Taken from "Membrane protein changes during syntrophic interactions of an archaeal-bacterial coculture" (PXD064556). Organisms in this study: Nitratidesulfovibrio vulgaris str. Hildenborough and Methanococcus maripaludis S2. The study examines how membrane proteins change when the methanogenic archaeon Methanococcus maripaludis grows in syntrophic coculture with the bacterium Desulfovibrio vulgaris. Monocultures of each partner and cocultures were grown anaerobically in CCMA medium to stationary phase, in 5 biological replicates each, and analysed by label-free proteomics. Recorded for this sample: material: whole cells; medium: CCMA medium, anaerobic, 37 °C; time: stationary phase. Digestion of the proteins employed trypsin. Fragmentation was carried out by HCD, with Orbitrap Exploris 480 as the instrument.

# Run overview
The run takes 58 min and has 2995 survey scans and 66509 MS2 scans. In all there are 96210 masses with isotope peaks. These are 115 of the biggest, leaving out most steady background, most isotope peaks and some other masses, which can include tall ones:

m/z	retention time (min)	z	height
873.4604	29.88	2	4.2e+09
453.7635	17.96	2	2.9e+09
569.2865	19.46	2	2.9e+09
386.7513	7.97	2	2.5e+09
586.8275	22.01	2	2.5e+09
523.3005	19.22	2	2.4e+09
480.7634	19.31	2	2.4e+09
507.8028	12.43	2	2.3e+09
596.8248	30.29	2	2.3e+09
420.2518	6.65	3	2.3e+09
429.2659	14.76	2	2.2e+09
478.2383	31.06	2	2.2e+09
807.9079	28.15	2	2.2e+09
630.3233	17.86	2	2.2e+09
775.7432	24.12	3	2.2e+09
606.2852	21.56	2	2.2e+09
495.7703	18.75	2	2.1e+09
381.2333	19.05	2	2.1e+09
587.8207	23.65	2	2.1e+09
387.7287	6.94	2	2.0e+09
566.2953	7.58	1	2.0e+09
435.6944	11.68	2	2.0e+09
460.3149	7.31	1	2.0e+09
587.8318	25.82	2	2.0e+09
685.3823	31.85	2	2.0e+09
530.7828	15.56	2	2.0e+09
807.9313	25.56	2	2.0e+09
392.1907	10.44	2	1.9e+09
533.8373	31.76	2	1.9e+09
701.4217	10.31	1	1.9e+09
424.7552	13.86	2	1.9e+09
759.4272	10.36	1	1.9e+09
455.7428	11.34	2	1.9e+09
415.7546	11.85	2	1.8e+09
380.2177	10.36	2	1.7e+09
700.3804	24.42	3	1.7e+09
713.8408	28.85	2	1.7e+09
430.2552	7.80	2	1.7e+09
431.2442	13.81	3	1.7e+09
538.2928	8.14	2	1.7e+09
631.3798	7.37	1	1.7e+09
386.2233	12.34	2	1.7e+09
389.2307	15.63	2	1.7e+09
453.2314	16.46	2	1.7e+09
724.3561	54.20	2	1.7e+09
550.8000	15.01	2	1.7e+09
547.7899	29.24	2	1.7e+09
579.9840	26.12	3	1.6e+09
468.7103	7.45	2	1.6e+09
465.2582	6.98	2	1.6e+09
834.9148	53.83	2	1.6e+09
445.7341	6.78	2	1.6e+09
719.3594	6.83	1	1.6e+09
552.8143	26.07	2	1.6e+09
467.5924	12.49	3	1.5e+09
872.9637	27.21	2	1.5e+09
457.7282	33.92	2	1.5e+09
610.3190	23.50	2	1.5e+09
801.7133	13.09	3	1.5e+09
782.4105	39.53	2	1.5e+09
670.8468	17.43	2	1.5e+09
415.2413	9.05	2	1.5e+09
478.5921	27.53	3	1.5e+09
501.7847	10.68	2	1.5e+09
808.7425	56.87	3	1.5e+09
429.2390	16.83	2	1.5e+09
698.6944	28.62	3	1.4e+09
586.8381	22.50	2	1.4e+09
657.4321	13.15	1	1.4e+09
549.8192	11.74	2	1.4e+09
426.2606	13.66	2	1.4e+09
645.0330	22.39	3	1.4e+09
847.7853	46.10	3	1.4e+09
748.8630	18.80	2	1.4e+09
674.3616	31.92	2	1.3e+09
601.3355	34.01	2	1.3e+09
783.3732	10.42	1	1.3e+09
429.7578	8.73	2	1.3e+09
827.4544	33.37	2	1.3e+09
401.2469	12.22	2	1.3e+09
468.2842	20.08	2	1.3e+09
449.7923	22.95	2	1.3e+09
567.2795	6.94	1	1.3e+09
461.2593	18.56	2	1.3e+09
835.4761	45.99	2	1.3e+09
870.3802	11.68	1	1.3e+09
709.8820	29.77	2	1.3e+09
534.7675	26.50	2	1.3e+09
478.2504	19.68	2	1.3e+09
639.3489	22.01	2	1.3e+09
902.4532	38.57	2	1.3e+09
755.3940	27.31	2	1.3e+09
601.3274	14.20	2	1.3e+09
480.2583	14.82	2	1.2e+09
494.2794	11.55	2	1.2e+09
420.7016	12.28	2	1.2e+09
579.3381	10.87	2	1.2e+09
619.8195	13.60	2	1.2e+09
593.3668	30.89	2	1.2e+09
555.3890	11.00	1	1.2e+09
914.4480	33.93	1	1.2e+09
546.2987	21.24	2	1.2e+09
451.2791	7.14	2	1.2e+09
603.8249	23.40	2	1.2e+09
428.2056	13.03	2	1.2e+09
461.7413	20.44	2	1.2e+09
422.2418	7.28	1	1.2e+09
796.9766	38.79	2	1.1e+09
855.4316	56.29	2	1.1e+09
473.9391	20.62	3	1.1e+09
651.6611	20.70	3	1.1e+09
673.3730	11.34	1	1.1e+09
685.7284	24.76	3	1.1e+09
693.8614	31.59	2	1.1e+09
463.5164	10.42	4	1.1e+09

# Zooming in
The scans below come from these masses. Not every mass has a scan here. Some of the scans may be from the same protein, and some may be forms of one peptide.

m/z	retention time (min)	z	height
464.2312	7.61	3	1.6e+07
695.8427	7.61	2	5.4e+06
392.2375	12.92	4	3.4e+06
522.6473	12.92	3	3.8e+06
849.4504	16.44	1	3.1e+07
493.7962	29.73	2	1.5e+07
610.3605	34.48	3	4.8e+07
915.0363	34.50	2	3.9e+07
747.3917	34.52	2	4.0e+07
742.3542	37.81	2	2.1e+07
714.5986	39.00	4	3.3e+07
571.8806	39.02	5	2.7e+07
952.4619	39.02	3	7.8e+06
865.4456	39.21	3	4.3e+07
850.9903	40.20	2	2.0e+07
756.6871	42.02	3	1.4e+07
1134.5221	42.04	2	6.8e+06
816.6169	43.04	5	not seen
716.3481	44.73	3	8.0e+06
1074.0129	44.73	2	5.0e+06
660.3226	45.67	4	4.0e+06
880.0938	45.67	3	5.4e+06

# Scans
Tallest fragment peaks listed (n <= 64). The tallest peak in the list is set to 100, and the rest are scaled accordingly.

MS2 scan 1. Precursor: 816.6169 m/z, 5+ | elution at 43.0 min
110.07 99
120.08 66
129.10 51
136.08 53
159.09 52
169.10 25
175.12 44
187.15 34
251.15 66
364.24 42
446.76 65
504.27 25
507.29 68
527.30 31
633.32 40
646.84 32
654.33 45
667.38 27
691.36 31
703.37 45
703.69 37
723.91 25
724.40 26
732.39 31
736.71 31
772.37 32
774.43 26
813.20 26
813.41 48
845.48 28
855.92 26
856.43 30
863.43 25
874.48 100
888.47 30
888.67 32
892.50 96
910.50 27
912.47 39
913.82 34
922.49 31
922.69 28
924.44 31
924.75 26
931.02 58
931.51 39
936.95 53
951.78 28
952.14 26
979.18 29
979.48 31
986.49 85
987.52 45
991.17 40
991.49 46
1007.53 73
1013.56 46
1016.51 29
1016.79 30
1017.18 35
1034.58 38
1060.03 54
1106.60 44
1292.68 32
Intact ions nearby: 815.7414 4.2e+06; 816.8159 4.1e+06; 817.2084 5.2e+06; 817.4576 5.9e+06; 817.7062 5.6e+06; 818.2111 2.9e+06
Call: HGYTEAIIFGHALEGNLHFVFTQDFNSPAEIERYR (90%)
Source protein: D-lactate dehydrogenase (cytochrome) (DVU_0253, Q72FG1, Nitratidesulfovibrio vulgaris)
Fragment annotation:
  175.12 y1
  691.36 y11^2
  863.43 y14^2
  936.95 y15^2
  986.49 y16^2
  1060.03 y17^2
  1016.51 y26^3
  772.37 b7
  855.92 b16^2
  912.47 b17^2
  654.33 b18^3
  703.37 b19^3
  813.20 precursor-NH3^5
  110.07 imm(H)
  120.08 imm(F)
  136.08 imm(Y)
  813.41 precursor-NH3^5 13C
  856.43 b16^2 13C

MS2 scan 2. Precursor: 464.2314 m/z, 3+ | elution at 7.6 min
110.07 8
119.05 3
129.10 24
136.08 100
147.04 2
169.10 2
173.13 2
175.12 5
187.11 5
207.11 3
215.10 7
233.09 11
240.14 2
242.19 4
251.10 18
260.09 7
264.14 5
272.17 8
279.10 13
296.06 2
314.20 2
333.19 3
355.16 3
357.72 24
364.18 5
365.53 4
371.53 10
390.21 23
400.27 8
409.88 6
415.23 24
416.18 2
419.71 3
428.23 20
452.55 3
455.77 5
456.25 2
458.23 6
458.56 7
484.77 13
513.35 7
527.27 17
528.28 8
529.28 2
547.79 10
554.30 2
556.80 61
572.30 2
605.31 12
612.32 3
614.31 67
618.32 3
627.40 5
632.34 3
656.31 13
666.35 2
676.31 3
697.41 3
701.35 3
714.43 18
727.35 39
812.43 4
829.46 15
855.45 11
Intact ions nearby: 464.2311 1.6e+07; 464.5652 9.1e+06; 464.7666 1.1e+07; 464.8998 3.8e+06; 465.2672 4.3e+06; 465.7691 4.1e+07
Call: YDGSLKAEHGTGR (99%)
Source protein: D-lactate dehydrogenase (cytochrome) (DVU_0253, Q72FG1, Nitratidesulfovibrio vulgaris)
Fragment annotation:
  175.12 y1
  333.19 y3
  390.21 y4
  527.27 y5
  264.14 y5^2
  656.31 y6
  727.35 y7
  364.18 y7^2
  855.45 y8
  428.23 y8^2
  484.77 y9^2
  528.28 y10^2
  556.80 y11^2
  371.53 y11^3
  614.31 y12^2
  409.88 y12^3
  279.10 b2
  419.71 y8-NH3^2
  547.79 y11-H2O^2
  605.31 y12-H2O^2
  251.10 a2
  458.23 precursor-H2O^3
  458.56 precursor-NH3^3
  242.19 internal LK
  260.09 internal DGS
  110.07 imm(H)
  136.08 imm(Y)
Probably mixed in: VDSNLKPR [z=2] - b2 215.10, y2 272.17, y3 400.27, b4 416.18, y4 513.35, y5 627.40, y6 714.43, y7 829.46

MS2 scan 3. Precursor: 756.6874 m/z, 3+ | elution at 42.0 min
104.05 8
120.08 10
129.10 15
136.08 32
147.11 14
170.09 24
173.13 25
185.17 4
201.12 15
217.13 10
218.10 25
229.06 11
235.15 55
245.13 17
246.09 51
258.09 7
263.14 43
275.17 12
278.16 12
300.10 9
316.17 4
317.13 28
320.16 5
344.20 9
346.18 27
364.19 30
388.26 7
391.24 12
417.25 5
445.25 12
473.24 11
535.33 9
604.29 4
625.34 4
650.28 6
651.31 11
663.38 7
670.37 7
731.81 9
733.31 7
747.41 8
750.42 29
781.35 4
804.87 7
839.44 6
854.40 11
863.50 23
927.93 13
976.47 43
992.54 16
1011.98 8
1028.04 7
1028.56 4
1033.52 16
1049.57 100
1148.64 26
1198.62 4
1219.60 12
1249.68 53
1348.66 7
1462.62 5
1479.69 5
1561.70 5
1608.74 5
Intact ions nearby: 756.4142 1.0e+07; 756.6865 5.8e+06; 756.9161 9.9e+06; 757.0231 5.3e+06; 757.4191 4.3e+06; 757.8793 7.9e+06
Call: NMAPFVEMEWGHDAYVLMK (99%)
Source protein: D-lactate dehydrogenase (cytochrome) (DVU_0253, Q72FG1, Nitratidesulfovibrio vulgaris)
Fragment annotation:
  147.11 y1
  278.16 y2
  391.24 y3
  839.44 y7
  1033.52 y9
  1219.60 y10
  1348.66 y11
  1479.69 y12
  1608.74 y13
  804.87 y13^2
  854.40 y14^2
  927.93 y15^2
  976.47 y16^2
  651.31 y16^3
  1011.98 y17^2
  246.09 b2
  317.13 b3
  129.10 y1-H2O
  229.06 b2-NH3
  300.10 b3-NH3
  218.10 a2
  316.17 internal APF
  344.20 internal PFV
  473.24 internal PFVE
  104.05 imm(M)
  120.08 imm(F)
  136.08 imm(Y)

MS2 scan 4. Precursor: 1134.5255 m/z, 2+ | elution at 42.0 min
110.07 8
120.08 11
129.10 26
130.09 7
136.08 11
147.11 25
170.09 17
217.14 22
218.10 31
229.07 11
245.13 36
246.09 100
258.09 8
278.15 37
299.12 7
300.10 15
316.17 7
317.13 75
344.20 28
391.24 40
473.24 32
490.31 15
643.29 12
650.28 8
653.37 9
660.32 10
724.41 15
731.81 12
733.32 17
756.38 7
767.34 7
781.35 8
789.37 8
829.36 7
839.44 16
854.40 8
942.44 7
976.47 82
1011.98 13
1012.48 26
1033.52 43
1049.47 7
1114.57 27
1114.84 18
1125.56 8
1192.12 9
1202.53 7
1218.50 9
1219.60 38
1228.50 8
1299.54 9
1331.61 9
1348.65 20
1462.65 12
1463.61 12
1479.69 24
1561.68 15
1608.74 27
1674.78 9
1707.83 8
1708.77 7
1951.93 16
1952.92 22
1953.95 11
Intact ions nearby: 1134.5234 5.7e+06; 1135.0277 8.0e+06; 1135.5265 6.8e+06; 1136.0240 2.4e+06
The same neutral mass as scan 3, at another charge and at about the same time. The peaks in common include scan 3's y9, y10, y11, y12, y13, y14^2, y16^2 and y17^2.
Call: NMAPFVEMEWGHDAYVLMK (99%)
Source protein: D-lactate dehydrogenase (cytochrome) (DVU_0253, Q72FG1, Nitratidesulfovibrio vulgaris)
Fragment annotation:
  147.11 y1
  278.15 y2
  391.24 y3
  490.31 y4
  653.37 y5
  724.41 y6
  839.44 y7
  1033.52 y9
  1219.60 y10
  1348.65 y11
  1479.69 y12
  1608.74 y13
  854.40 y14^2
  1951.93 y16
  976.47 y16^2
  1011.98 y17^2
  246.09 b2
  317.13 b3
  660.32 b6
  789.37 b7
  129.10 y1-H2O
  130.09 y1-NH3
  1331.61 y11-NH3
  1462.65 y12-NH3
  229.07 b2-NH3
  299.12 b3-H2O
  300.10 b3-NH3
  643.29 b6-NH3
  1218.50 b10-NH3
  218.10 a2
  217.14 internal PF-CO
  245.13 internal PF
  316.17 internal APF
  344.20 internal PFV
  473.24 internal PFVE
  733.32 internal PFVEME
  110.07 imm(H)
  120.08 imm(F)
  136.08 imm(Y)
  1012.48 y17^2 13C

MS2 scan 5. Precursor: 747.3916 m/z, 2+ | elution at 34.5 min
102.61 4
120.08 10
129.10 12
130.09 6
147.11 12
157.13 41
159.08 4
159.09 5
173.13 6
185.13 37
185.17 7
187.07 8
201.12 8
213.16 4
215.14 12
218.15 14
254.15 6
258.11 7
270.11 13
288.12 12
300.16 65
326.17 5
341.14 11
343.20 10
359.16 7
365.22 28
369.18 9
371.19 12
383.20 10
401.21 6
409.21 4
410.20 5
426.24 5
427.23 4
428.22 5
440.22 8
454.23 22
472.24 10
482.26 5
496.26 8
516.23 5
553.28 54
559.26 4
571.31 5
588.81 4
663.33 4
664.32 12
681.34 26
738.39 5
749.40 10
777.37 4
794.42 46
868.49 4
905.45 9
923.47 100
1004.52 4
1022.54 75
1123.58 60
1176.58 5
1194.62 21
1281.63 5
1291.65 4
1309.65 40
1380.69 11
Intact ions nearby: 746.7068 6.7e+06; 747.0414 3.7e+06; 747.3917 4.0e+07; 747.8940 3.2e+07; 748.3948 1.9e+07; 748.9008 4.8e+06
Call: LADATVELQGMFAK (99%)
Source protein: D-lactate dehydrogenase (cytochrome) (DVU_0253, Q72FG1, Nitratidesulfovibrio vulgaris)
Fragment annotation:
  147.11 y1
  218.15 y2
  365.22 y3
  496.26 y4
  553.28 y5
  681.34 y6
  794.42 y7
  923.47 y8
  1022.54 y9
  1123.58 y10
  1194.62 y11
  1309.65 y12
  1380.69 y13
  185.13 b2
  300.16 b3
  371.19 b4
  472.24 b5
  571.31 b6
  129.10 y1-H2O
  130.09 y1-NH3
  201.12 y2-NH3
  664.32 y6-NH3
  905.45 y8-H2O
  588.81 y11-H2O^2
  1291.65 y12-H2O
  454.23 b5-H2O
  157.13 a2
  343.20 a4
  738.39 precursor-H2O^2
  159.08 internal AD-CO
  187.07 internal AD
  258.11 internal ADA
  270.11 internal DAT-H2O
  288.12 internal DAT
  359.16 internal ADAT
  401.21 internal ATVE
  428.22 internal ELQG
  120.08 imm(F)

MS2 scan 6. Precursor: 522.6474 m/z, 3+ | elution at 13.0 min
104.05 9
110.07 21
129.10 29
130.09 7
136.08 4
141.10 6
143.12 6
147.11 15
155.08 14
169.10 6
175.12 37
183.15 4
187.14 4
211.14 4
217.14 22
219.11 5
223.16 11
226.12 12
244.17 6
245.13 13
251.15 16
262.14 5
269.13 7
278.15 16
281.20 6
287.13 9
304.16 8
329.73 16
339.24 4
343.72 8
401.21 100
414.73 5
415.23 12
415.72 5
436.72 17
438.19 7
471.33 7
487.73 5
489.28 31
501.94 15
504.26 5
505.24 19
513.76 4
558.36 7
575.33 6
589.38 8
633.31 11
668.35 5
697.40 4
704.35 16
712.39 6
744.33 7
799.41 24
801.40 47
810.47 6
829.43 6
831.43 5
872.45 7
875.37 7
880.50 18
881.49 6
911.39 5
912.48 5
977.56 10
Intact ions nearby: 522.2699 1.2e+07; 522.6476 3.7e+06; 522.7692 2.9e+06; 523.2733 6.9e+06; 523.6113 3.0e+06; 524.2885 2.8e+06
Call: HLKPLPPAHSIIDK (99%)
Source protein: D-lactate dehydrogenase (cytochrome) (DVU_0253, Q72FG1, Nitratidesulfovibrio vulgaris)
Fragment annotation:
  147.11 y1
  262.14 y2
  575.33 y5
  712.39 y6
  880.50 y8
  977.56 y9
  489.28 y9^2
  251.15 b2
  589.38 b5
  343.72 b6^2
  129.10 y1-H2O
  130.09 y1-NH3
  223.16 a2
  110.07 imm(H)

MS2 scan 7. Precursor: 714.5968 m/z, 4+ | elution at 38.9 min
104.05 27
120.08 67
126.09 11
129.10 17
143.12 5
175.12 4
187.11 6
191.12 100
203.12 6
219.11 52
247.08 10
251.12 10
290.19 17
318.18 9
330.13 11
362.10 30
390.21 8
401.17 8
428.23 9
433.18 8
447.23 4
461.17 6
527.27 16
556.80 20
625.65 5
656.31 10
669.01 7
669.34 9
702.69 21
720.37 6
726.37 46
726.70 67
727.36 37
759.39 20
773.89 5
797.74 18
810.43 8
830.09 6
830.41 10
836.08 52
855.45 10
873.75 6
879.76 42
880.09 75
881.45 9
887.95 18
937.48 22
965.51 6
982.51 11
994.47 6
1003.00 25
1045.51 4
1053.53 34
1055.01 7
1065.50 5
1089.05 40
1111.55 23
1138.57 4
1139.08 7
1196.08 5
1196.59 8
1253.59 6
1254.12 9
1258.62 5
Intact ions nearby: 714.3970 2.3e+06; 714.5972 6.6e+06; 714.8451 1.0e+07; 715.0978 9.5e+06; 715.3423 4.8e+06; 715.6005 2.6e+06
Against scan 2, this peptide measures about 1464.69 Da heavier. The peaks in common include that scan's y1, y4, y5, y6, y7, y8, y8^2 and y11^2.
Call: AFMDDVATMVVERYDGSLKAEHGTGR (99%)
Source protein: D-lactate dehydrogenase (cytochrome) (DVU_0253, Q72FG1, Nitratidesulfovibrio vulgaris)
Fragment annotation:
  175.12 y1
  390.21 y4
  527.27 y5
  656.31 y6
  727.36 y7
  855.45 y8
  428.23 y8^2
  556.80 y11^2
  773.89 y14^2
  887.95 y16^2
  937.48 y17^2
  1003.00 y18^2
  669.01 y18^3
  1053.53 y19^2
  702.69 y19^3
  1089.05 y20^2
  726.37 y20^3
  1138.57 y21^2
  759.39 y21^3
  1196.08 y22^2
  797.74 y22^3
  836.08 y23^3
  879.76 y24^3
  219.11 b2
  191.12 a2
  247.08 internal MD
  330.13 internal DDV
  362.10 internal MDD
  401.17 internal DDVA
  461.17 internal MDDV
  104.05 imm(M)
  120.08 imm(F)
  669.34 y18^3 13C
  726.70 y20^3 13C
  880.09 y24^3 13C

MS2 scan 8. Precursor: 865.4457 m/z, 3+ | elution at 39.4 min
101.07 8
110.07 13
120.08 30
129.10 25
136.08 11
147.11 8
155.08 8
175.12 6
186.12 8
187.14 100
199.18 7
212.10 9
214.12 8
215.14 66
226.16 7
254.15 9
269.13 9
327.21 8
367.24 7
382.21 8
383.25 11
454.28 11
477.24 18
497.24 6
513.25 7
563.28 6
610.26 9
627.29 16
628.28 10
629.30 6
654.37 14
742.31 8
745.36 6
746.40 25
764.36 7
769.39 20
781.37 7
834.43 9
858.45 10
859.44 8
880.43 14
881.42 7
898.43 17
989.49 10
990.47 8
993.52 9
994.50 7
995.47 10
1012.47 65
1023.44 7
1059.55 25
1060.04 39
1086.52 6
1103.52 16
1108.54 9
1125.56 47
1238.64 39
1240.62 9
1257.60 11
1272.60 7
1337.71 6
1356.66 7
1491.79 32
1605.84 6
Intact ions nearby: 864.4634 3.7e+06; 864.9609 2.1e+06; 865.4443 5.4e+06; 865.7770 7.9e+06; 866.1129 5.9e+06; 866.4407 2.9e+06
Call: TLFDPNGLMNPGVIINEDAEAHVK (99%)
Source protein: D-lactate dehydrogenase (cytochrome) (DVU_0253, Q72FG1, Nitratidesulfovibrio vulgaris)
Fragment annotation:
  147.11 y1
  383.25 y3
  454.28 y4
  654.37 y6
  769.39 y7
  898.43 y8
  1012.47 y9
  1125.56 y10
  563.28 y10^2
  1238.64 y11
  1337.71 y12
  1491.79 y14
  746.40 y14^2
  1605.84 y15
  1059.55 y20^2
  215.14 b2
  477.24 b4
  745.36 b7
  858.45 b8
  989.49 b9
  1103.52 b10
  1257.60 b12
  1356.66 b13
  129.10 y1-H2O
  880.43 y8-H2O
  1108.54 y10-NH3
  187.14 a2
  859.44 precursor-H2O^3
  155.08 internal PG
  212.10 internal PN
  254.15 internal PGV
  269.13 internal PNG
  367.24 internal PGVI
  382.21 internal PNGL
  513.25 internal PNGLM
  627.29 internal PNGLMN
  110.07 imm(H)
  120.08 imm(F)

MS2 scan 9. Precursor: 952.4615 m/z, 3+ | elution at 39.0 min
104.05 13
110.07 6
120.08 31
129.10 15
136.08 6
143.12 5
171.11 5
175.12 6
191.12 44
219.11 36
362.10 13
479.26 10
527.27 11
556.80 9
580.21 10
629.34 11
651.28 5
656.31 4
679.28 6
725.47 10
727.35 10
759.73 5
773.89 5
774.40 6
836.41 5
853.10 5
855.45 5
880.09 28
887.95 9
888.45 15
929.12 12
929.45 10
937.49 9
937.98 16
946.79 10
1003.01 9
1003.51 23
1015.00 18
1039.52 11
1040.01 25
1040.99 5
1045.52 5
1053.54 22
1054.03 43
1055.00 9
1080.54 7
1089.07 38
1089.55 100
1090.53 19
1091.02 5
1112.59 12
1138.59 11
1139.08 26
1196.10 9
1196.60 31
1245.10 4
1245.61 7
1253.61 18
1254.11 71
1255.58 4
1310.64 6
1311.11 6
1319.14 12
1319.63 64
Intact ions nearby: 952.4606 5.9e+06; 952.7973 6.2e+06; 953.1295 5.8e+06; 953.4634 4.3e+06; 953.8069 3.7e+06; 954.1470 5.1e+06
The same neutral mass as scan 7, at another charge and at about the same time. Recurring here: scan 7's y14^2, y16^2, y17^2, y18^2, y19^2, y20^2, y21^2 and y22^2.
Call: AFMDDVATMVVERYDGSLKAEHGTGR (99%)
Source protein: D-lactate dehydrogenase (cytochrome) (DVU_0253, Q72FG1, Nitratidesulfovibrio vulgaris)
Fragment annotation:
  175.12 y1
  527.27 y5
  656.31 y6
  727.35 y7
  855.45 y8
  1112.59 y11
  556.80 y11^2
  773.89 y14^2
  887.95 y16^2
  937.49 y17^2
  1003.01 y18^2
  1053.54 y19^2
  1089.07 y20^2
  1138.59 y21^2
  1196.10 y22^2
  1253.61 y23^2
  1319.14 y24^2
  219.11 b2
  580.21 b5
  679.28 b6
  1080.54 y20-NH3^2
  1245.10 y23-NH3^2
  1310.64 y24-NH3^2
  191.12 a2
  946.79 precursor-NH3^3
  362.10 internal MDD
  104.05 imm(M)
  110.07 imm(H)
  120.08 imm(F)
  136.08 imm(Y)
  774.40 y14^2 13C
  888.45 y16^2 13C
  1054.03 y19^2 13C
  1139.08 y21^2 13C
  1245.61 y23-NH3^2 13C

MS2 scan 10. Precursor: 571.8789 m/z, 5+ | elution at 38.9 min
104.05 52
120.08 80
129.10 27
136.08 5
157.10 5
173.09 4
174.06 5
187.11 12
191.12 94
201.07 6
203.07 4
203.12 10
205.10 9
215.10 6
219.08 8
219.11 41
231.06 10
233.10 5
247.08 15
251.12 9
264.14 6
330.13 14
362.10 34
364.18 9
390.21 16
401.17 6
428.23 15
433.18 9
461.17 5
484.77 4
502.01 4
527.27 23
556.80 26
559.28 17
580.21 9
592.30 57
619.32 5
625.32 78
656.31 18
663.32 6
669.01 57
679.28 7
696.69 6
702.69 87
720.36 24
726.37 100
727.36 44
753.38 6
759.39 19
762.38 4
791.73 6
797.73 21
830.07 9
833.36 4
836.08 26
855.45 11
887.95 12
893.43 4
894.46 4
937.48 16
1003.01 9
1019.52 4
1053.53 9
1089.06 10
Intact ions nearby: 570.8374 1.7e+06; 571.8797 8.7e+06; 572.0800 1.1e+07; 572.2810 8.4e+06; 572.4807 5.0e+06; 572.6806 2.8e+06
Same neutral mass as scan 7, at another charge and at about the same time. The peaks in common include scan 7's y18^3, y19^2, y19^3, y20^2, y20^3, y21^3, y22^3 and y23^3.
Call: AFMDDVATMVVERYDGSLKAEHGTGR (99%)
Source protein: D-lactate dehydrogenase (cytochrome) (DVU_0253, Q72FG1, Nitratidesulfovibrio vulgaris)
Fragment annotation:
  390.21 y4
  527.27 y5
  264.14 y5^2
  656.31 y6
  727.36 y7
  364.18 y7^2
  855.45 y8
  428.23 y8^2
  484.77 y9^2
  556.80 y11^2
  559.28 y15^3
  887.95 y16^2
  592.30 y16^3
  937.48 y17^2
  625.32 y17^3
  1003.01 y18^2
  669.01 y18^3
  1053.53 y19^2
  702.69 y19^3
  1089.06 y20^2
  726.37 y20^3
  759.39 y21^3
  797.73 y22^3
  836.08 y23^3
  219.11 b2
  580.21 b5
  679.28 b6
  833.36 b8-H2O
  191.12 a2
  173.09 internal AT
  187.11 internal DV-CO
  203.07 internal DD-CO
  205.10 internal TM-CO
  215.10 internal DV
  219.08 internal MD-CO
  231.06 internal DD
  233.10 internal TM
  247.08 internal MD
  330.13 internal DDV
  362.10 internal MDD
  401.17 internal DDVA
  461.17 internal MDDV
  104.05 imm(M)
  120.08 imm(F)
  136.08 imm(Y)

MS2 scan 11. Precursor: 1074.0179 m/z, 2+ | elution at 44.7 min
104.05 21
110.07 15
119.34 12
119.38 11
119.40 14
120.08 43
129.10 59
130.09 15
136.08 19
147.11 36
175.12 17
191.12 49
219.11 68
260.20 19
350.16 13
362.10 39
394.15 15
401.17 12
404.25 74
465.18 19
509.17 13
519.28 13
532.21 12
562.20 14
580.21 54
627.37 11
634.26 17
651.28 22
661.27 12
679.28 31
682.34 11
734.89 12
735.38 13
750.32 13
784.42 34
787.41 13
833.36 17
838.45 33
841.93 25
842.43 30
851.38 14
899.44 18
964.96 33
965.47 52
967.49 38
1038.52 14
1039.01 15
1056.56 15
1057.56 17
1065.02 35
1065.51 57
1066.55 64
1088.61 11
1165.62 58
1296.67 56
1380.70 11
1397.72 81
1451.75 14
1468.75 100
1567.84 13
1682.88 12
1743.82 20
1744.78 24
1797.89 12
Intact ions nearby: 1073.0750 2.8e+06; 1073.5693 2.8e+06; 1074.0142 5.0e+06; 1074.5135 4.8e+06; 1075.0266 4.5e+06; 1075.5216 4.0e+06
Against scan 7, the neutral mass is about 708.34 Da lighter. Shared peaks include scan 7's b2. Moved by the same mass, divided by the ion's charge: that scan's y8 to 147.11 (y1 here), y20^2 to 734.89 (y13^2 here).
Call: AFMDDVATMVVERYDGSLK (99%)
Source protein: D-lactate dehydrogenase (cytochrome) (DVU_0253, Q72FG1, Nitratidesulfovibrio vulgaris)
Fragment annotation:
  147.11 y1
  260.20 y2
  404.25 y4
  519.28 y5
  682.34 y6
  838.45 y7
  967.49 y8
  1066.55 y9
  1165.62 y10
  1296.67 y11
  1397.72 y12
  1468.75 y13
  734.89 y13^2
  784.42 y14^2
  841.93 y15^2
  1797.89 y16
  899.44 y16^2
  964.96 y17^2
  219.11 b2
  350.16 b3
  465.18 b4
  580.21 b5
  679.28 b6
  750.32 b7
  129.10 y1-H2O
  130.09 y1-NH3
  1380.70 y12-NH3
  562.20 b5-H2O
  661.27 b6-H2O
  833.36 b8-H2O
  191.12 a2
  1065.02 precursor-H2O^2
  1065.51 precursor-NH3^2
  362.10 internal MDD
  394.15 internal FMD
  401.17 internal DDVA
  509.17 internal FMDD
  104.05 imm(M)
  120.08 imm(F)
  136.08 imm(Y)
  735.38 y13^2 13C
  842.43 y15^2 13C
  965.47 y17^2 13C

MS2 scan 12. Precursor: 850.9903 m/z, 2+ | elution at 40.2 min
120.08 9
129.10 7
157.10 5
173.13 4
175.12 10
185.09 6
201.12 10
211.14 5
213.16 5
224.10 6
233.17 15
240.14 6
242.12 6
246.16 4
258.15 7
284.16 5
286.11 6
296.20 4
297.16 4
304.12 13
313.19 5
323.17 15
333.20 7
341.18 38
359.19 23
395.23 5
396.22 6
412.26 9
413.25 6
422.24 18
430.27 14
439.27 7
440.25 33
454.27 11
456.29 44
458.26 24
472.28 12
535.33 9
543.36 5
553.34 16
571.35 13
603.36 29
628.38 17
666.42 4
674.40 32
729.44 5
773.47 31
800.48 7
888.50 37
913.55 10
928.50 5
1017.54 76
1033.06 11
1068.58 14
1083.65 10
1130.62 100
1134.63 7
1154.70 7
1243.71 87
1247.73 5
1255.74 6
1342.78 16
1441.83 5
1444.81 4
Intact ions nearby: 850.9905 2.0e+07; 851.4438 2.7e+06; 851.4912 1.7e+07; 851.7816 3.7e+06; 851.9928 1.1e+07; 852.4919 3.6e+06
Call: VGTTVIIEDVAFPIAR (99%)
Source protein: D-lactate dehydrogenase (cytochrome) (DVU_0253, Q72FG1, Nitratidesulfovibrio vulgaris)
Fragment annotation:
  175.12 y1
  246.16 y2
  456.29 y4
  603.36 y5
  674.40 y6
  773.47 y7
  888.50 y8
  1017.54 y9
  1130.62 y10
  1243.71 y11
  1342.78 y12
  157.10 b2
  258.15 b3
  359.19 b4
  458.26 b5
  571.35 b6
  928.50 b9
  439.27 y4-NH3
  240.14 b3-H2O
  341.18 b4-H2O
  440.25 b5-H2O
  553.34 b6-H2O
  666.42 b7-H2O
  129.10 a2
  430.27 a5
  173.13 internal TV-CO
  201.12 internal TV
  211.14 internal PI
  213.16 internal VI
  120.08 imm(F)
Probably mixed in: FIGGATAGILATPVVWK [z=2] - y2 333.20, y5 628.38, y8 913.55, y11 1154.70, y12 1255.74

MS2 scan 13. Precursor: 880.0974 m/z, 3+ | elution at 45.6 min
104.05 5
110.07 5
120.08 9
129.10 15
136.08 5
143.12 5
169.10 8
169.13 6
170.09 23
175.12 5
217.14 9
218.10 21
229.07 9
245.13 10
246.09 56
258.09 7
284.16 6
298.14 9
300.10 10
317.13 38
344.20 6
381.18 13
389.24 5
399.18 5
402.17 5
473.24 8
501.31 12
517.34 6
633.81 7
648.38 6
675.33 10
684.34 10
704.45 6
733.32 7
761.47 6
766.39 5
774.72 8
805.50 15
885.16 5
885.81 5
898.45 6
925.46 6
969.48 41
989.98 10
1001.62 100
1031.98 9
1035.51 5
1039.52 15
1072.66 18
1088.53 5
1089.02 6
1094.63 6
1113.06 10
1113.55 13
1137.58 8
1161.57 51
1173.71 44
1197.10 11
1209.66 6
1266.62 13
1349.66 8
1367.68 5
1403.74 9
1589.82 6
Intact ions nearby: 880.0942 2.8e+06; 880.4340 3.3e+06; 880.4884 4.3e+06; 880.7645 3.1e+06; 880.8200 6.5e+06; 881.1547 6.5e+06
Relative to scan 3, the neutral mass is about 370.23 Da heavier. The peaks in common include that scan's b2 and b3. Shifted by that mass: that scan's y1 to 517.34 (y4 here), y2 to 648.38 (y5 here), y7 to 1209.66 (y10 here), y9 to 1403.74 (y12 here), y10 to 1589.82 (y13 here).
Call: NMAPFVEMEWGHDAYVLMKEIK (99%)
Source protein: D-lactate dehydrogenase (cytochrome) (DVU_0253, Q72FG1, Nitratidesulfovibrio vulgaris)
Fragment annotation:
  389.24 y3
  517.34 y4
  648.38 y5
  1094.63 y9
  1209.66 y10
  1403.74 y12
  1589.82 y13
  925.46 y15^2
  989.98 y16^2
  1039.52 y17^2
  1113.06 y18^2
  1161.57 y19^2
  774.72 y19^3
  1197.10 y20^2
  246.09 b2
  317.13 b3
  129.10 y1-H2O
  229.07 b2-NH3
  300.10 b3-NH3
  218.10 a2
  344.20 internal PFV
  473.24 internal PFVE
  733.32 internal PFVEME
  104.05 imm(M)
  110.07 imm(H)
  120.08 imm(F)
  136.08 imm(Y)

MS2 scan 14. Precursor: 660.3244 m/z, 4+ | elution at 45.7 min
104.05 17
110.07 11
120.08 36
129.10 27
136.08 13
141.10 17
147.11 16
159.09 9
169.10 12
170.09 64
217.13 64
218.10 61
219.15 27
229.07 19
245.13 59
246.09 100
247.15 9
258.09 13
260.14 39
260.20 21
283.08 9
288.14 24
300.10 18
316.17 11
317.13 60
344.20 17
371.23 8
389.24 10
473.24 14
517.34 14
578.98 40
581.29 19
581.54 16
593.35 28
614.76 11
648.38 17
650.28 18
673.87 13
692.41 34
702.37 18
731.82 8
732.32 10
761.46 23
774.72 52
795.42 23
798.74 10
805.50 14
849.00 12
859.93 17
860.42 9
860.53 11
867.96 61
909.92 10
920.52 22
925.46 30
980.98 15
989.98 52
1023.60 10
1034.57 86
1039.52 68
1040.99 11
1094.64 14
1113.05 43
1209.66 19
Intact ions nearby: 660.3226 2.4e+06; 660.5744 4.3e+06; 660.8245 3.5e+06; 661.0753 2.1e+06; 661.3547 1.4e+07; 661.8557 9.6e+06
The same neutral mass as scan 13, at another charge and at about the same time. Recurring here: that scan's y5, y9, y10, y15^2, y16^2, y17^2, y18^2 and y19^3.
Call: NMAPFVEMEWGHDAYVLMKEIK (99%)
Source protein: D-lactate dehydrogenase (cytochrome) (DVU_0253, Q72FG1, Nitratidesulfovibrio vulgaris)
Fragment annotation:
  147.11 y1
  260.20 y2
  389.24 y3
  517.34 y4
  648.38 y5
  761.46 y6
  860.53 y7
  1023.60 y8
  1094.64 y9
  1209.66 y10
  673.87 y11^2
  702.37 y12^2
  795.42 y13^2
  859.93 y14^2
  925.46 y15^2
  989.98 y16^2
  1039.52 y17^2
  1113.05 y18^2
  774.72 y19^3
  581.29 y19^4
  246.09 b2
  317.13 b3
  129.10 y1-H2O
  371.23 y3-H2O
  980.98 y16-H2O^2
  229.07 b2-NH3
  300.10 b3-NH3
  218.10 a2
  141.10 internal AP-CO
  169.10 internal AP
  217.13 internal PF-CO
  219.15 internal FV-CO
  245.13 internal PF
  247.15 internal FV
  316.17 internal APF
  344.20 internal PFV
  473.24 internal PFVE
  104.05 imm(M)
  110.07 imm(H)
  120.08 imm(F)
  136.08 imm(Y)
  159.09 imm(W)
  581.54 y19^4 13C

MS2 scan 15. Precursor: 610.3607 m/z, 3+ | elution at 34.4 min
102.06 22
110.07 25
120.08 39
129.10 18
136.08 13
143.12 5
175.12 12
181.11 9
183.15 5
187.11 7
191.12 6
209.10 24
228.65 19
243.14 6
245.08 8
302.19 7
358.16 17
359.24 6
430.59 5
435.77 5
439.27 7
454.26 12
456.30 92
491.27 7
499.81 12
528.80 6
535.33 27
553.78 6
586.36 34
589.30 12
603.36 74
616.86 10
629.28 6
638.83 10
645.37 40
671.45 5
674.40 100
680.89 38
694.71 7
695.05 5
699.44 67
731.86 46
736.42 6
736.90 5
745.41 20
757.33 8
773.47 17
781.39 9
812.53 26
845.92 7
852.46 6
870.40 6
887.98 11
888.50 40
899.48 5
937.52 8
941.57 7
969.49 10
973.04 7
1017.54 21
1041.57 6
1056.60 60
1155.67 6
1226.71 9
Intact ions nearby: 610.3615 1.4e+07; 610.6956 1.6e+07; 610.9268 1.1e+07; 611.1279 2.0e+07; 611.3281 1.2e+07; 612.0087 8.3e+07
Relative to scan 12, the neutral mass is about 128.09 Da heavier. Recurring here: that scan's y1, y4, y5, y6, y7, y8 and y9. Moved by the same mass: scan 12's b5 to 586.36 (b6 here), b6 to 699.44 (b7 here), b9 to 1056.60 (b10 here).
Call: KVGTTVIIEDVAFPIAR (99%)
Source protein: D-lactate dehydrogenase (cytochrome) (DVU_0253, Q72FG1, Nitratidesulfovibrio vulgaris)
Fragment annotation:
  175.12 y1
  359.24 y3
  456.30 y4
  228.65 y4^2
  603.36 y5
  302.19 y5^2
  674.40 y6
  773.47 y7
  888.50 y8
  1017.54 y9
  586.36 b6
  699.44 b7
  812.53 b8
  941.57 b9
  1056.60 b10
  528.80 b10^2
  1155.67 b11
  1226.71 b12
  439.27 y4-NH3
  243.14 internal IE
  245.08 internal ED
  358.16 internal IED
  102.06 imm(E)
  120.08 imm(F)

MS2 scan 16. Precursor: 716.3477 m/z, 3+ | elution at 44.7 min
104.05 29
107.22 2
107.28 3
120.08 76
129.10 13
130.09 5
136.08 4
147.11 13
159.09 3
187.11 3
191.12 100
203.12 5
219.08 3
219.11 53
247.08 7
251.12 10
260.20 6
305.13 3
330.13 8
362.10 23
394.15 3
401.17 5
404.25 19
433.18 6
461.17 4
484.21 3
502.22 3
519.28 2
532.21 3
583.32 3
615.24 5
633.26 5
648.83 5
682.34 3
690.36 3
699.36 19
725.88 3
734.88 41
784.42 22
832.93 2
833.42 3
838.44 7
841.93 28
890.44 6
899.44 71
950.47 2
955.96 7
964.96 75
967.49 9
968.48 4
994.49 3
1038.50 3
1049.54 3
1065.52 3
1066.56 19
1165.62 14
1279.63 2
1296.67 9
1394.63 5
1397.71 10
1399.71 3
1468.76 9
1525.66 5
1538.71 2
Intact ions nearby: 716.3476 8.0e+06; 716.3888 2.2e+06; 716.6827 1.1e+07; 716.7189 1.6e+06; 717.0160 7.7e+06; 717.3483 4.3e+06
The same neutral mass as scan 11, at another charge and at about the same time. Recurring here: scan 11's y11, y12, y13, y13^2, y14^2, y15^2, y16^2 and y17^2.
Call: AFMDDVATMVVERYDGSLK (99%)
Source protein: D-lactate dehydrogenase (cytochrome) (DVU_0253, Q72FG1, Nitratidesulfovibrio vulgaris)
Fragment annotation:
  147.11 y1
  260.20 y2
  404.25 y4
  519.28 y5
  682.34 y6
  838.44 y7
  967.49 y8
  1066.56 y9
  1165.62 y10
  583.32 y10^2
  1296.67 y11
  648.83 y11^2
  1397.71 y12
  699.36 y12^2
  1468.76 y13
  734.88 y13^2
  784.42 y14^2
  841.93 y15^2
  899.44 y16^2
  964.96 y17^2
  1038.50 y18^2
  219.11 b2
  129.10 y1-H2O
  130.09 y1-NH3
  950.47 y8-NH3
  1279.63 y11-NH3
  725.88 y13-H2O^2
  832.93 y15-H2O^2
  833.42 y15-NH3^2
  890.44 y16-H2O^2
  955.96 y17-H2O^2
  191.12 a2
  219.08 internal MD-CO
  247.08 internal MD
  330.13 internal DDV
  362.10 internal MDD
  394.15 internal FMD
  401.17 internal DDVA
  461.17 internal MDDV
  104.05 imm(M)
  120.08 imm(F)
  136.08 imm(Y)

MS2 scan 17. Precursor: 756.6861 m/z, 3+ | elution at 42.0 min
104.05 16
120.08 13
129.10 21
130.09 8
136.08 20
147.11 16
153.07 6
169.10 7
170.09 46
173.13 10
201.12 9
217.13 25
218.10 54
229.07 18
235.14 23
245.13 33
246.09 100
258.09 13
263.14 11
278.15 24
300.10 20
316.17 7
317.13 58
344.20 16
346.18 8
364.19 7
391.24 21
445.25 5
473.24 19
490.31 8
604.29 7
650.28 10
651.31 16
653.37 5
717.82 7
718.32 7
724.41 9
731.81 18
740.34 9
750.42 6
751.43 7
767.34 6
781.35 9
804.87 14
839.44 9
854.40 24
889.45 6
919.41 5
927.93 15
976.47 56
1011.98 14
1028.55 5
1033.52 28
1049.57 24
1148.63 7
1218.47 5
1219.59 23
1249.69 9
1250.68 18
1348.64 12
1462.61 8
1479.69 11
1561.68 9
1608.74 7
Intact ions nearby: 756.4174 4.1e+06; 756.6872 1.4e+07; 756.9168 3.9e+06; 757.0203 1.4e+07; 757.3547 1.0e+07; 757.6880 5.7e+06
The same neutral mass as scan 4, in a different charge state and at about the same time. Shared peaks include that scan's y7, y9, y10, y11, y12, y14^2, y16^2 and y17^2.
Call: NMAPFVEMEWGHDAYVLMK (99%)
Source protein: D-lactate dehydrogenase (cytochrome) (DVU_0253, Q72FG1, Nitratidesulfovibrio vulgaris)
Fragment annotation:
  147.11 y1
  278.15 y2
  391.24 y3
  490.31 y4
  653.37 y5
  724.41 y6
  839.44 y7
  1033.52 y9
  1219.59 y10
  1348.64 y11
  1479.69 y12
  740.34 y12^2
  804.87 y13^2
  854.40 y14^2
  927.93 y15^2
  976.47 y16^2
  651.31 y16^3
  1011.98 y17^2
  246.09 b2
  317.13 b3
  129.10 y1-H2O
  130.09 y1-NH3
  919.41 y15-NH3^2
  229.07 b2-NH3
  300.10 b3-NH3
  218.10 a2
  169.10 internal AP
  217.13 internal PF-CO
  235.14 internal YV-CO
  245.13 internal PF
  263.14 internal YV
  316.17 internal APF
  344.20 internal PFV
  473.24 internal PFVE
  604.29 internal PFVEM
  104.05 imm(M)
  120.08 imm(F)
  136.08 imm(Y)

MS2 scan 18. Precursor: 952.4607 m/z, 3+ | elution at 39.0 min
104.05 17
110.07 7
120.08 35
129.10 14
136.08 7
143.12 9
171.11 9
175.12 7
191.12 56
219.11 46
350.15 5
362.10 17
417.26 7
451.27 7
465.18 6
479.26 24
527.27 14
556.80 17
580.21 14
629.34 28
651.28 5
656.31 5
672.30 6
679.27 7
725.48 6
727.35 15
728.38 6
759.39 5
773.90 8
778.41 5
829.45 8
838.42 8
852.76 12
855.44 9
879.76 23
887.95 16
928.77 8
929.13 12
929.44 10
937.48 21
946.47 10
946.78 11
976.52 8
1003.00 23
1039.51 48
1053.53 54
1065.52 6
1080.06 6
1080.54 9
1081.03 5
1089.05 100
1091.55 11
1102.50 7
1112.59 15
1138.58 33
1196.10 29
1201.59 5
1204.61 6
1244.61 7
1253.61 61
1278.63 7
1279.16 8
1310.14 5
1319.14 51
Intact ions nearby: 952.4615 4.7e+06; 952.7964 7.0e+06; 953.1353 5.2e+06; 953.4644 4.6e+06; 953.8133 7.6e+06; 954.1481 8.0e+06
Same neutral mass as scan 10, at another charge and at about the same time. Shared peaks include scan 10's y7, y8, y11^2, y16^2, y17^2, y18^2, y19^2 and y20^2.
Call: AFMDDVATMVVERYDGSLKAEHGTGR (99%)
Source protein: D-lactate dehydrogenase (cytochrome) (DVU_0253, Q72FG1, Nitratidesulfovibrio vulgaris)
Fragment annotation:
  175.12 y1
  527.27 y5
  656.31 y6
  727.35 y7
  855.44 y8
  1112.59 y11
  556.80 y11^2
  773.90 y14^2
  838.42 y15^2
  887.95 y16^2
  937.48 y17^2
  1003.00 y18^2
  1053.53 y19^2
  1089.05 y20^2
  1138.58 y21^2
  1196.10 y22^2
  1253.61 y23^2
  1319.14 y24^2
  879.76 y24^3
  928.77 y25^3
  219.11 b2
  350.15 b3
  465.18 b4
  580.21 b5
  679.27 b6
  1080.54 y20-NH3^2
  1244.61 y23-H2O^2
  1310.14 y24-H2O^2
  191.12 a2
  651.28 a6
  946.78 precursor-NH3^3
  362.10 internal MDD
  104.05 imm(M)
  110.07 imm(H)
  120.08 imm(F)
  136.08 imm(Y)
Probably mixed in: AVEPGPGGLPPFTNDAMIDFTVPDNRK [z=3] - b2 171.11, y3 417.26, y5 629.34, b9 778.41, y7 829.45, y8 976.52, y9 1091.55

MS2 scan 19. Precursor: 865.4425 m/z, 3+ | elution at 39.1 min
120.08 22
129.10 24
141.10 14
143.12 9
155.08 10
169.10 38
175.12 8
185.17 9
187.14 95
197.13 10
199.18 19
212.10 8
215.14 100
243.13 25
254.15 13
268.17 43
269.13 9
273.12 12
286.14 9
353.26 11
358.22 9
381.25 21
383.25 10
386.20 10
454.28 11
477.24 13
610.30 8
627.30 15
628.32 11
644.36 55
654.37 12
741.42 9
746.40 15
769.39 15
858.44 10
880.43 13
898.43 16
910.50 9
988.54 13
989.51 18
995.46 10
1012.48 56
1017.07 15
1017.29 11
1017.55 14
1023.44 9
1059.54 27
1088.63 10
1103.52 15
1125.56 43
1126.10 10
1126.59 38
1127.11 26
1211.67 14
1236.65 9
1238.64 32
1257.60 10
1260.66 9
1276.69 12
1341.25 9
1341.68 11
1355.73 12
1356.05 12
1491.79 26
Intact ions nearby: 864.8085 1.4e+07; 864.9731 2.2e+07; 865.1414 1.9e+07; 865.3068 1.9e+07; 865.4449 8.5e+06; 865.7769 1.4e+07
The same precursor as scan 8 and at about the same time. Recurring here: that scan's y7, y8, y9, y10, y11, y14, y14^2 and y20^2.
Call: TLFDPNGLMNPGVIINEDAEAHVK (99%)
Source protein: D-lactate dehydrogenase (cytochrome) (DVU_0253, Q72FG1, Nitratidesulfovibrio vulgaris)
Fragment annotation:
  383.25 y3
  454.28 y4
  769.39 y7
  898.43 y8
  1012.48 y9
  1125.56 y10
  1238.64 y11
  1491.79 y14
  746.40 y14^2
  1059.54 y20^2
  215.14 b2
  477.24 b4
  858.44 b8
  1103.52 b10
  1257.60 b12
  129.10 y1-H2O
  880.43 y8-H2O
  197.13 b2-H2O
  187.14 a2
  155.08 internal PG
  212.10 internal PN
  254.15 internal PGV
  269.13 internal PNG
  627.30 internal PNGLMN
  120.08 imm(F)

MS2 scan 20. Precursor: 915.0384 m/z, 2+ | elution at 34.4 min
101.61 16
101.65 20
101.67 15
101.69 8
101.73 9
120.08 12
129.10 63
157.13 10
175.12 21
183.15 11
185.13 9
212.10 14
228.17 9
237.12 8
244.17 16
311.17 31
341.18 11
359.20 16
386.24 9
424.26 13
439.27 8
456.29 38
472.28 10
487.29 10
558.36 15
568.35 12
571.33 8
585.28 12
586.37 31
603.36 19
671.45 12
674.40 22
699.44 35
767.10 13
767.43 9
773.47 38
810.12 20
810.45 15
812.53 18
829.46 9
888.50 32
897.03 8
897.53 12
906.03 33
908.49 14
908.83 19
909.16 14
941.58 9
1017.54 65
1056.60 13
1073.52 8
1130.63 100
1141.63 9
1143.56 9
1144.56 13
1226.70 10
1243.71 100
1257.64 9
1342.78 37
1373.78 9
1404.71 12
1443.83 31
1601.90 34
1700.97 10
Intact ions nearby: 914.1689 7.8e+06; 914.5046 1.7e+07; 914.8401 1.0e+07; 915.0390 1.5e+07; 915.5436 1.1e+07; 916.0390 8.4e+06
Same neutral mass as scan 15, at another charge and at about the same time. Recurring here: that scan's b12, y1, y4, y5, y6, y7, y8 and y9.
Call: KVGTTVIIEDVAFPIAR (99%)
Source protein: D-lactate dehydrogenase (cytochrome) (DVU_0253, Q72FG1, Nitratidesulfovibrio vulgaris)
Fragment annotation:
  175.12 y1
  456.29 y4
  603.36 y5
  674.40 y6
  773.47 y7
  888.50 y8
  1017.54 y9
  1130.63 y10
  1243.71 y11
  1342.78 y12
  1443.83 y13
  1601.90 y15
  1700.97 y16
  228.17 b2
  386.24 b4
  487.29 b5
  699.44 b7
  812.53 b8
  941.58 b9
  1056.60 b10
  1226.70 b12
  1373.78 b13
  439.27 y4-NH3
  568.35 b6-H2O
  671.45 a7
  906.03 precursor-H2O^2
  157.13 internal IA-CO
  185.13 internal IA
  120.08 imm(F)
Probably mixed in: NPVIFLADEPTGTLDPK [z=2] - b2 212.10, y2 244.17, b3 311.17, y3 359.20, b4 424.26, y4 472.28, y11 1143.56

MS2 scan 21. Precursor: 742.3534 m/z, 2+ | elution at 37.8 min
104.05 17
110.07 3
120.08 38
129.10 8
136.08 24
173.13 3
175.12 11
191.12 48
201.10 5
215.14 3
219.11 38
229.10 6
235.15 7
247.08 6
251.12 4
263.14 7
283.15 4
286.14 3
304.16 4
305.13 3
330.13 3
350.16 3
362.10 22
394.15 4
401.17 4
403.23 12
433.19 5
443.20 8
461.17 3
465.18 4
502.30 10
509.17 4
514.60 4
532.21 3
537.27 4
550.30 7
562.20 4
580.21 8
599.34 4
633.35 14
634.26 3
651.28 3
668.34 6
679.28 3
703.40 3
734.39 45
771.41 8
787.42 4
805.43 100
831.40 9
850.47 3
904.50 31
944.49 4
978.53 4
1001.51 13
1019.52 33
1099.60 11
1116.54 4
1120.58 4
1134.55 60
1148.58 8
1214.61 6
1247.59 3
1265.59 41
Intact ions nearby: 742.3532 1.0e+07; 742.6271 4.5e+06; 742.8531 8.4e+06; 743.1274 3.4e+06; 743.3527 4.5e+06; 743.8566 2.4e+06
Against scan 11, the neutral mass is about 663.33 Da lighter. The peaks in common include that scan's b2, b3, b4, b5 and b6. Moved by the same mass: that scan's y7 to 175.12 (y1 here), y8 to 304.16 (y2 here), y9 to 403.23 (y3 here), y10 to 502.30 (y4 here), y12 to 734.39 (y6 here).
Call: AFMDDVATMVVER (99%)
Source protein: D-lactate dehydrogenase (cytochrome) (DVU_0253, Q72FG1, Nitratidesulfovibrio vulgaris)
Fragment annotation:
  175.12 y1
  304.16 y2
  403.23 y3
  502.30 y4
  734.39 y6
  805.43 y7
  904.50 y8
  1019.52 y9
  1134.55 y10
  1265.59 y11
  219.11 b2
  350.16 b3
  465.18 b4
  580.21 b5
  679.28 b6
  787.42 y7-H2O
  1001.51 y9-H2O
  1116.54 y10-H2O
  1247.59 y11-H2O
  201.10 b2-H2O
  562.20 b5-H2O
  191.12 a2
  651.28 a6
  247.08 internal MD
  286.14 internal DVA
  330.13 internal DDV
  362.10 internal MDD
  394.15 internal FMD
  401.17 internal DDVA
  461.17 internal MDDV
  509.17 internal FMDD
  104.05 imm(M)
  120.08 imm(F)

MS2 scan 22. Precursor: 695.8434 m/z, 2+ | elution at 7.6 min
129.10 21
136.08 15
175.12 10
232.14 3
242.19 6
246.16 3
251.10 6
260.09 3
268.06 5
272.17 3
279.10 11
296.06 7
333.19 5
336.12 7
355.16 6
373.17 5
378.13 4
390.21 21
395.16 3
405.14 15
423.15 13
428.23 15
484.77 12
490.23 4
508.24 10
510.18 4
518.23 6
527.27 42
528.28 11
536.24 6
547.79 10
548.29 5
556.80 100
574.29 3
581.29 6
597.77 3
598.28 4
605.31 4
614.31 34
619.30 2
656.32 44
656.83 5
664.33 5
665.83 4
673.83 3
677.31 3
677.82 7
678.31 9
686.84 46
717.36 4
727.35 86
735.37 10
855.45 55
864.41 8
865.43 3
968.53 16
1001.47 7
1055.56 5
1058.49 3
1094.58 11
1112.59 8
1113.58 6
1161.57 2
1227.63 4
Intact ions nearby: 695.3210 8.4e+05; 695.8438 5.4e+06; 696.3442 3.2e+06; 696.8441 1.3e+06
The same neutral mass as scan 2, at another charge and at about the same time. Shared peaks include that scan's y6, y7, y8, y8^2, y9^2, y10^2, y11^2 and y12^2.
Call: YDGSLKAEHGTGR (99%)
Source protein: D-lactate dehydrogenase (cytochrome) (DVU_0253, Q72FG1, Nitratidesulfovibrio vulgaris)
Fragment annotation:
  175.12 y1
  232.14 y2
  333.19 y3
  390.21 y4
  527.27 y5
  656.32 y6
  727.35 y7
  855.45 y8
  428.23 y8^2
  968.53 y9
  484.77 y9^2
  1055.56 y10
  528.28 y10^2
  1112.59 y11
  556.80 y11^2
  614.31 y12^2
  279.10 b2
  336.12 b3
  423.15 b4
  536.24 b5
  664.33 b6
  735.37 b7
  864.41 b8
  1001.47 b9
  1058.49 b10
  1094.58 y11-H2O
  547.79 y11-H2O^2
  548.29 y11-NH3^2
  605.31 y12-H2O^2
  405.14 b4-H2O
  518.23 b5-H2O
  717.36 b7-H2O
  251.10 a2
  395.16 a4
  508.24 a5
  686.84 precursor-H2O^2
  242.19 internal LK
  260.09 internal DGS
  373.17 internal DGSL
  136.08 imm(Y)

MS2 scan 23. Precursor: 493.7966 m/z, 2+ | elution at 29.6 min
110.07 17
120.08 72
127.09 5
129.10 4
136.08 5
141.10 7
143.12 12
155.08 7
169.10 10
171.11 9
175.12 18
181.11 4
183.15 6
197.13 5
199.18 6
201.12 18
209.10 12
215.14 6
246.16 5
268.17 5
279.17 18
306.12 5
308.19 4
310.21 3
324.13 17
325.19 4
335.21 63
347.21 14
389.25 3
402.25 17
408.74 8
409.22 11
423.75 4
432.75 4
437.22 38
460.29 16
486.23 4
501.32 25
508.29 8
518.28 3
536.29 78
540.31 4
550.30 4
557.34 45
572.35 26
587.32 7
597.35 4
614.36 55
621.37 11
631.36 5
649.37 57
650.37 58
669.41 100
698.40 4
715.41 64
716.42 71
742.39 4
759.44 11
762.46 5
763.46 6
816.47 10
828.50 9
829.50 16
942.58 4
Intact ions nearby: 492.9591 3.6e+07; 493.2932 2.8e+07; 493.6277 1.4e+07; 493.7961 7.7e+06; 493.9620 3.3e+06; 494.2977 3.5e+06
Call: GLFPAVGAVR (99%)
Source protein: D-lactate dehydrogenase (cytochrome) (DVU_0253, Q72FG1, Nitratidesulfovibrio vulgaris)
Fragment annotation:
  175.12 y1
  402.25 y4
  501.32 y5
  572.35 y6
  669.41 y7
  335.21 y7^2
  816.47 y8
  408.74 y8^2
  171.11 b2
  143.12 a2
  268.17 internal PAV
  325.19 internal PAVG
  120.08 imm(F)
Probably mixed in: HADIVLITGPLTAR [z=3] - b2 209.10, y2 246.16, b3 324.13, y3 347.21, b4 437.22, y4 460.29, b5 536.29, y5 557.34, y6 614.36, b6 649.37, y7 715.41, b7 762.46, y8 828.50

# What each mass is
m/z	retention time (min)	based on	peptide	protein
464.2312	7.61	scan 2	YDGSLKAEHGTGR	D-lactate dehydrogenase (cytochrome) (Q72FG1)
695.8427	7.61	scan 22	YDGSLKAEHGTGR	D-lactate dehydrogenase (cytochrome) (Q72FG1)
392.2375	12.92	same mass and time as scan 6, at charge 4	HLKPLPPAHSIIDK	D-lactate dehydrogenase (cytochrome) (Q72FG1)
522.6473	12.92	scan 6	HLKPLPPAHSIIDK	D-lactate dehydrogenase (cytochrome) (Q72FG1)
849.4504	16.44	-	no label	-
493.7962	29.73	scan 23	GLFPAVGAVR	D-lactate dehydrogenase (cytochrome) (Q72FG1)
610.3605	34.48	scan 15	KVGTTVIIEDVAFPIAR	D-lactate dehydrogenase (cytochrome) (Q72FG1)
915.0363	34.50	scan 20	KVGTTVIIEDVAFPIAR	D-lactate dehydrogenase (cytochrome) (Q72FG1)
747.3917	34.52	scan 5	LADATVELQGMFAK	D-lactate dehydrogenase (cytochrome) (Q72FG1)
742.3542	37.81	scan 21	AFMDDVATMVVER	D-lactate dehydrogenase (cytochrome) (Q72FG1)
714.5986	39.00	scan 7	AFMDDVATMVVERYDGSLKAEHGTGR	D-lactate dehydrogenase (cytochrome) (Q72FG1)
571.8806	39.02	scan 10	AFMDDVATMVVERYDGSLKAEHGTGR	D-lactate dehydrogenase (cytochrome) (Q72FG1)
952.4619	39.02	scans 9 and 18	AFMDDVATMVVERYDGSLKAEHGTGR	D-lactate dehydrogenase (cytochrome) (Q72FG1)
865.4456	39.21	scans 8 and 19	TLFDPNGLMNPGVIINEDAEAHVK	D-lactate dehydrogenase (cytochrome) (Q72FG1)
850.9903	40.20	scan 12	VGTTVIIEDVAFPIAR	D-lactate dehydrogenase (cytochrome) (Q72FG1)
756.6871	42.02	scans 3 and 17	NMAPFVEMEWGHDAYVLMK	D-lactate dehydrogenase (cytochrome) (Q72FG1)
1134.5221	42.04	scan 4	NMAPFVEMEWGHDAYVLMK	D-lactate dehydrogenase (cytochrome) (Q72FG1)
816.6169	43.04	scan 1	HGYTEAIIFGHALEGNLHFVFTQDFNSPAEIERYR	D-lactate dehydrogenase (cytochrome) (Q72FG1)
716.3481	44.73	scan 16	AFMDDVATMVVERYDGSLK	D-lactate dehydrogenase (cytochrome) (Q72FG1)
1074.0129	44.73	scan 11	AFMDDVATMVVERYDGSLK	D-lactate dehydrogenase (cytochrome) (Q72FG1)
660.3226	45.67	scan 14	NMAPFVEMEWGHDAYVLMKEIK	D-lactate dehydrogenase (cytochrome) (Q72FG1)
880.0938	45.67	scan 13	NMAPFVEMEWGHDAYVLMKEIK	D-lactate dehydrogenase (cytochrome) (Q72FG1)

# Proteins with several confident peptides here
- Scans 1, 2, 3, 4, 5, 6, 7, 8, 9, 10, 11, 12, 13, 14, 15, 16, 17, 18, 19, 20, 21, 22 and 23: 13 peptides of D-lactate dehydrogenase (cytochrome) (DVU_0253, Q72FG1, Nitratidesulfovibrio vulgaris). These scans cover residues 380-541 of its 941 residues.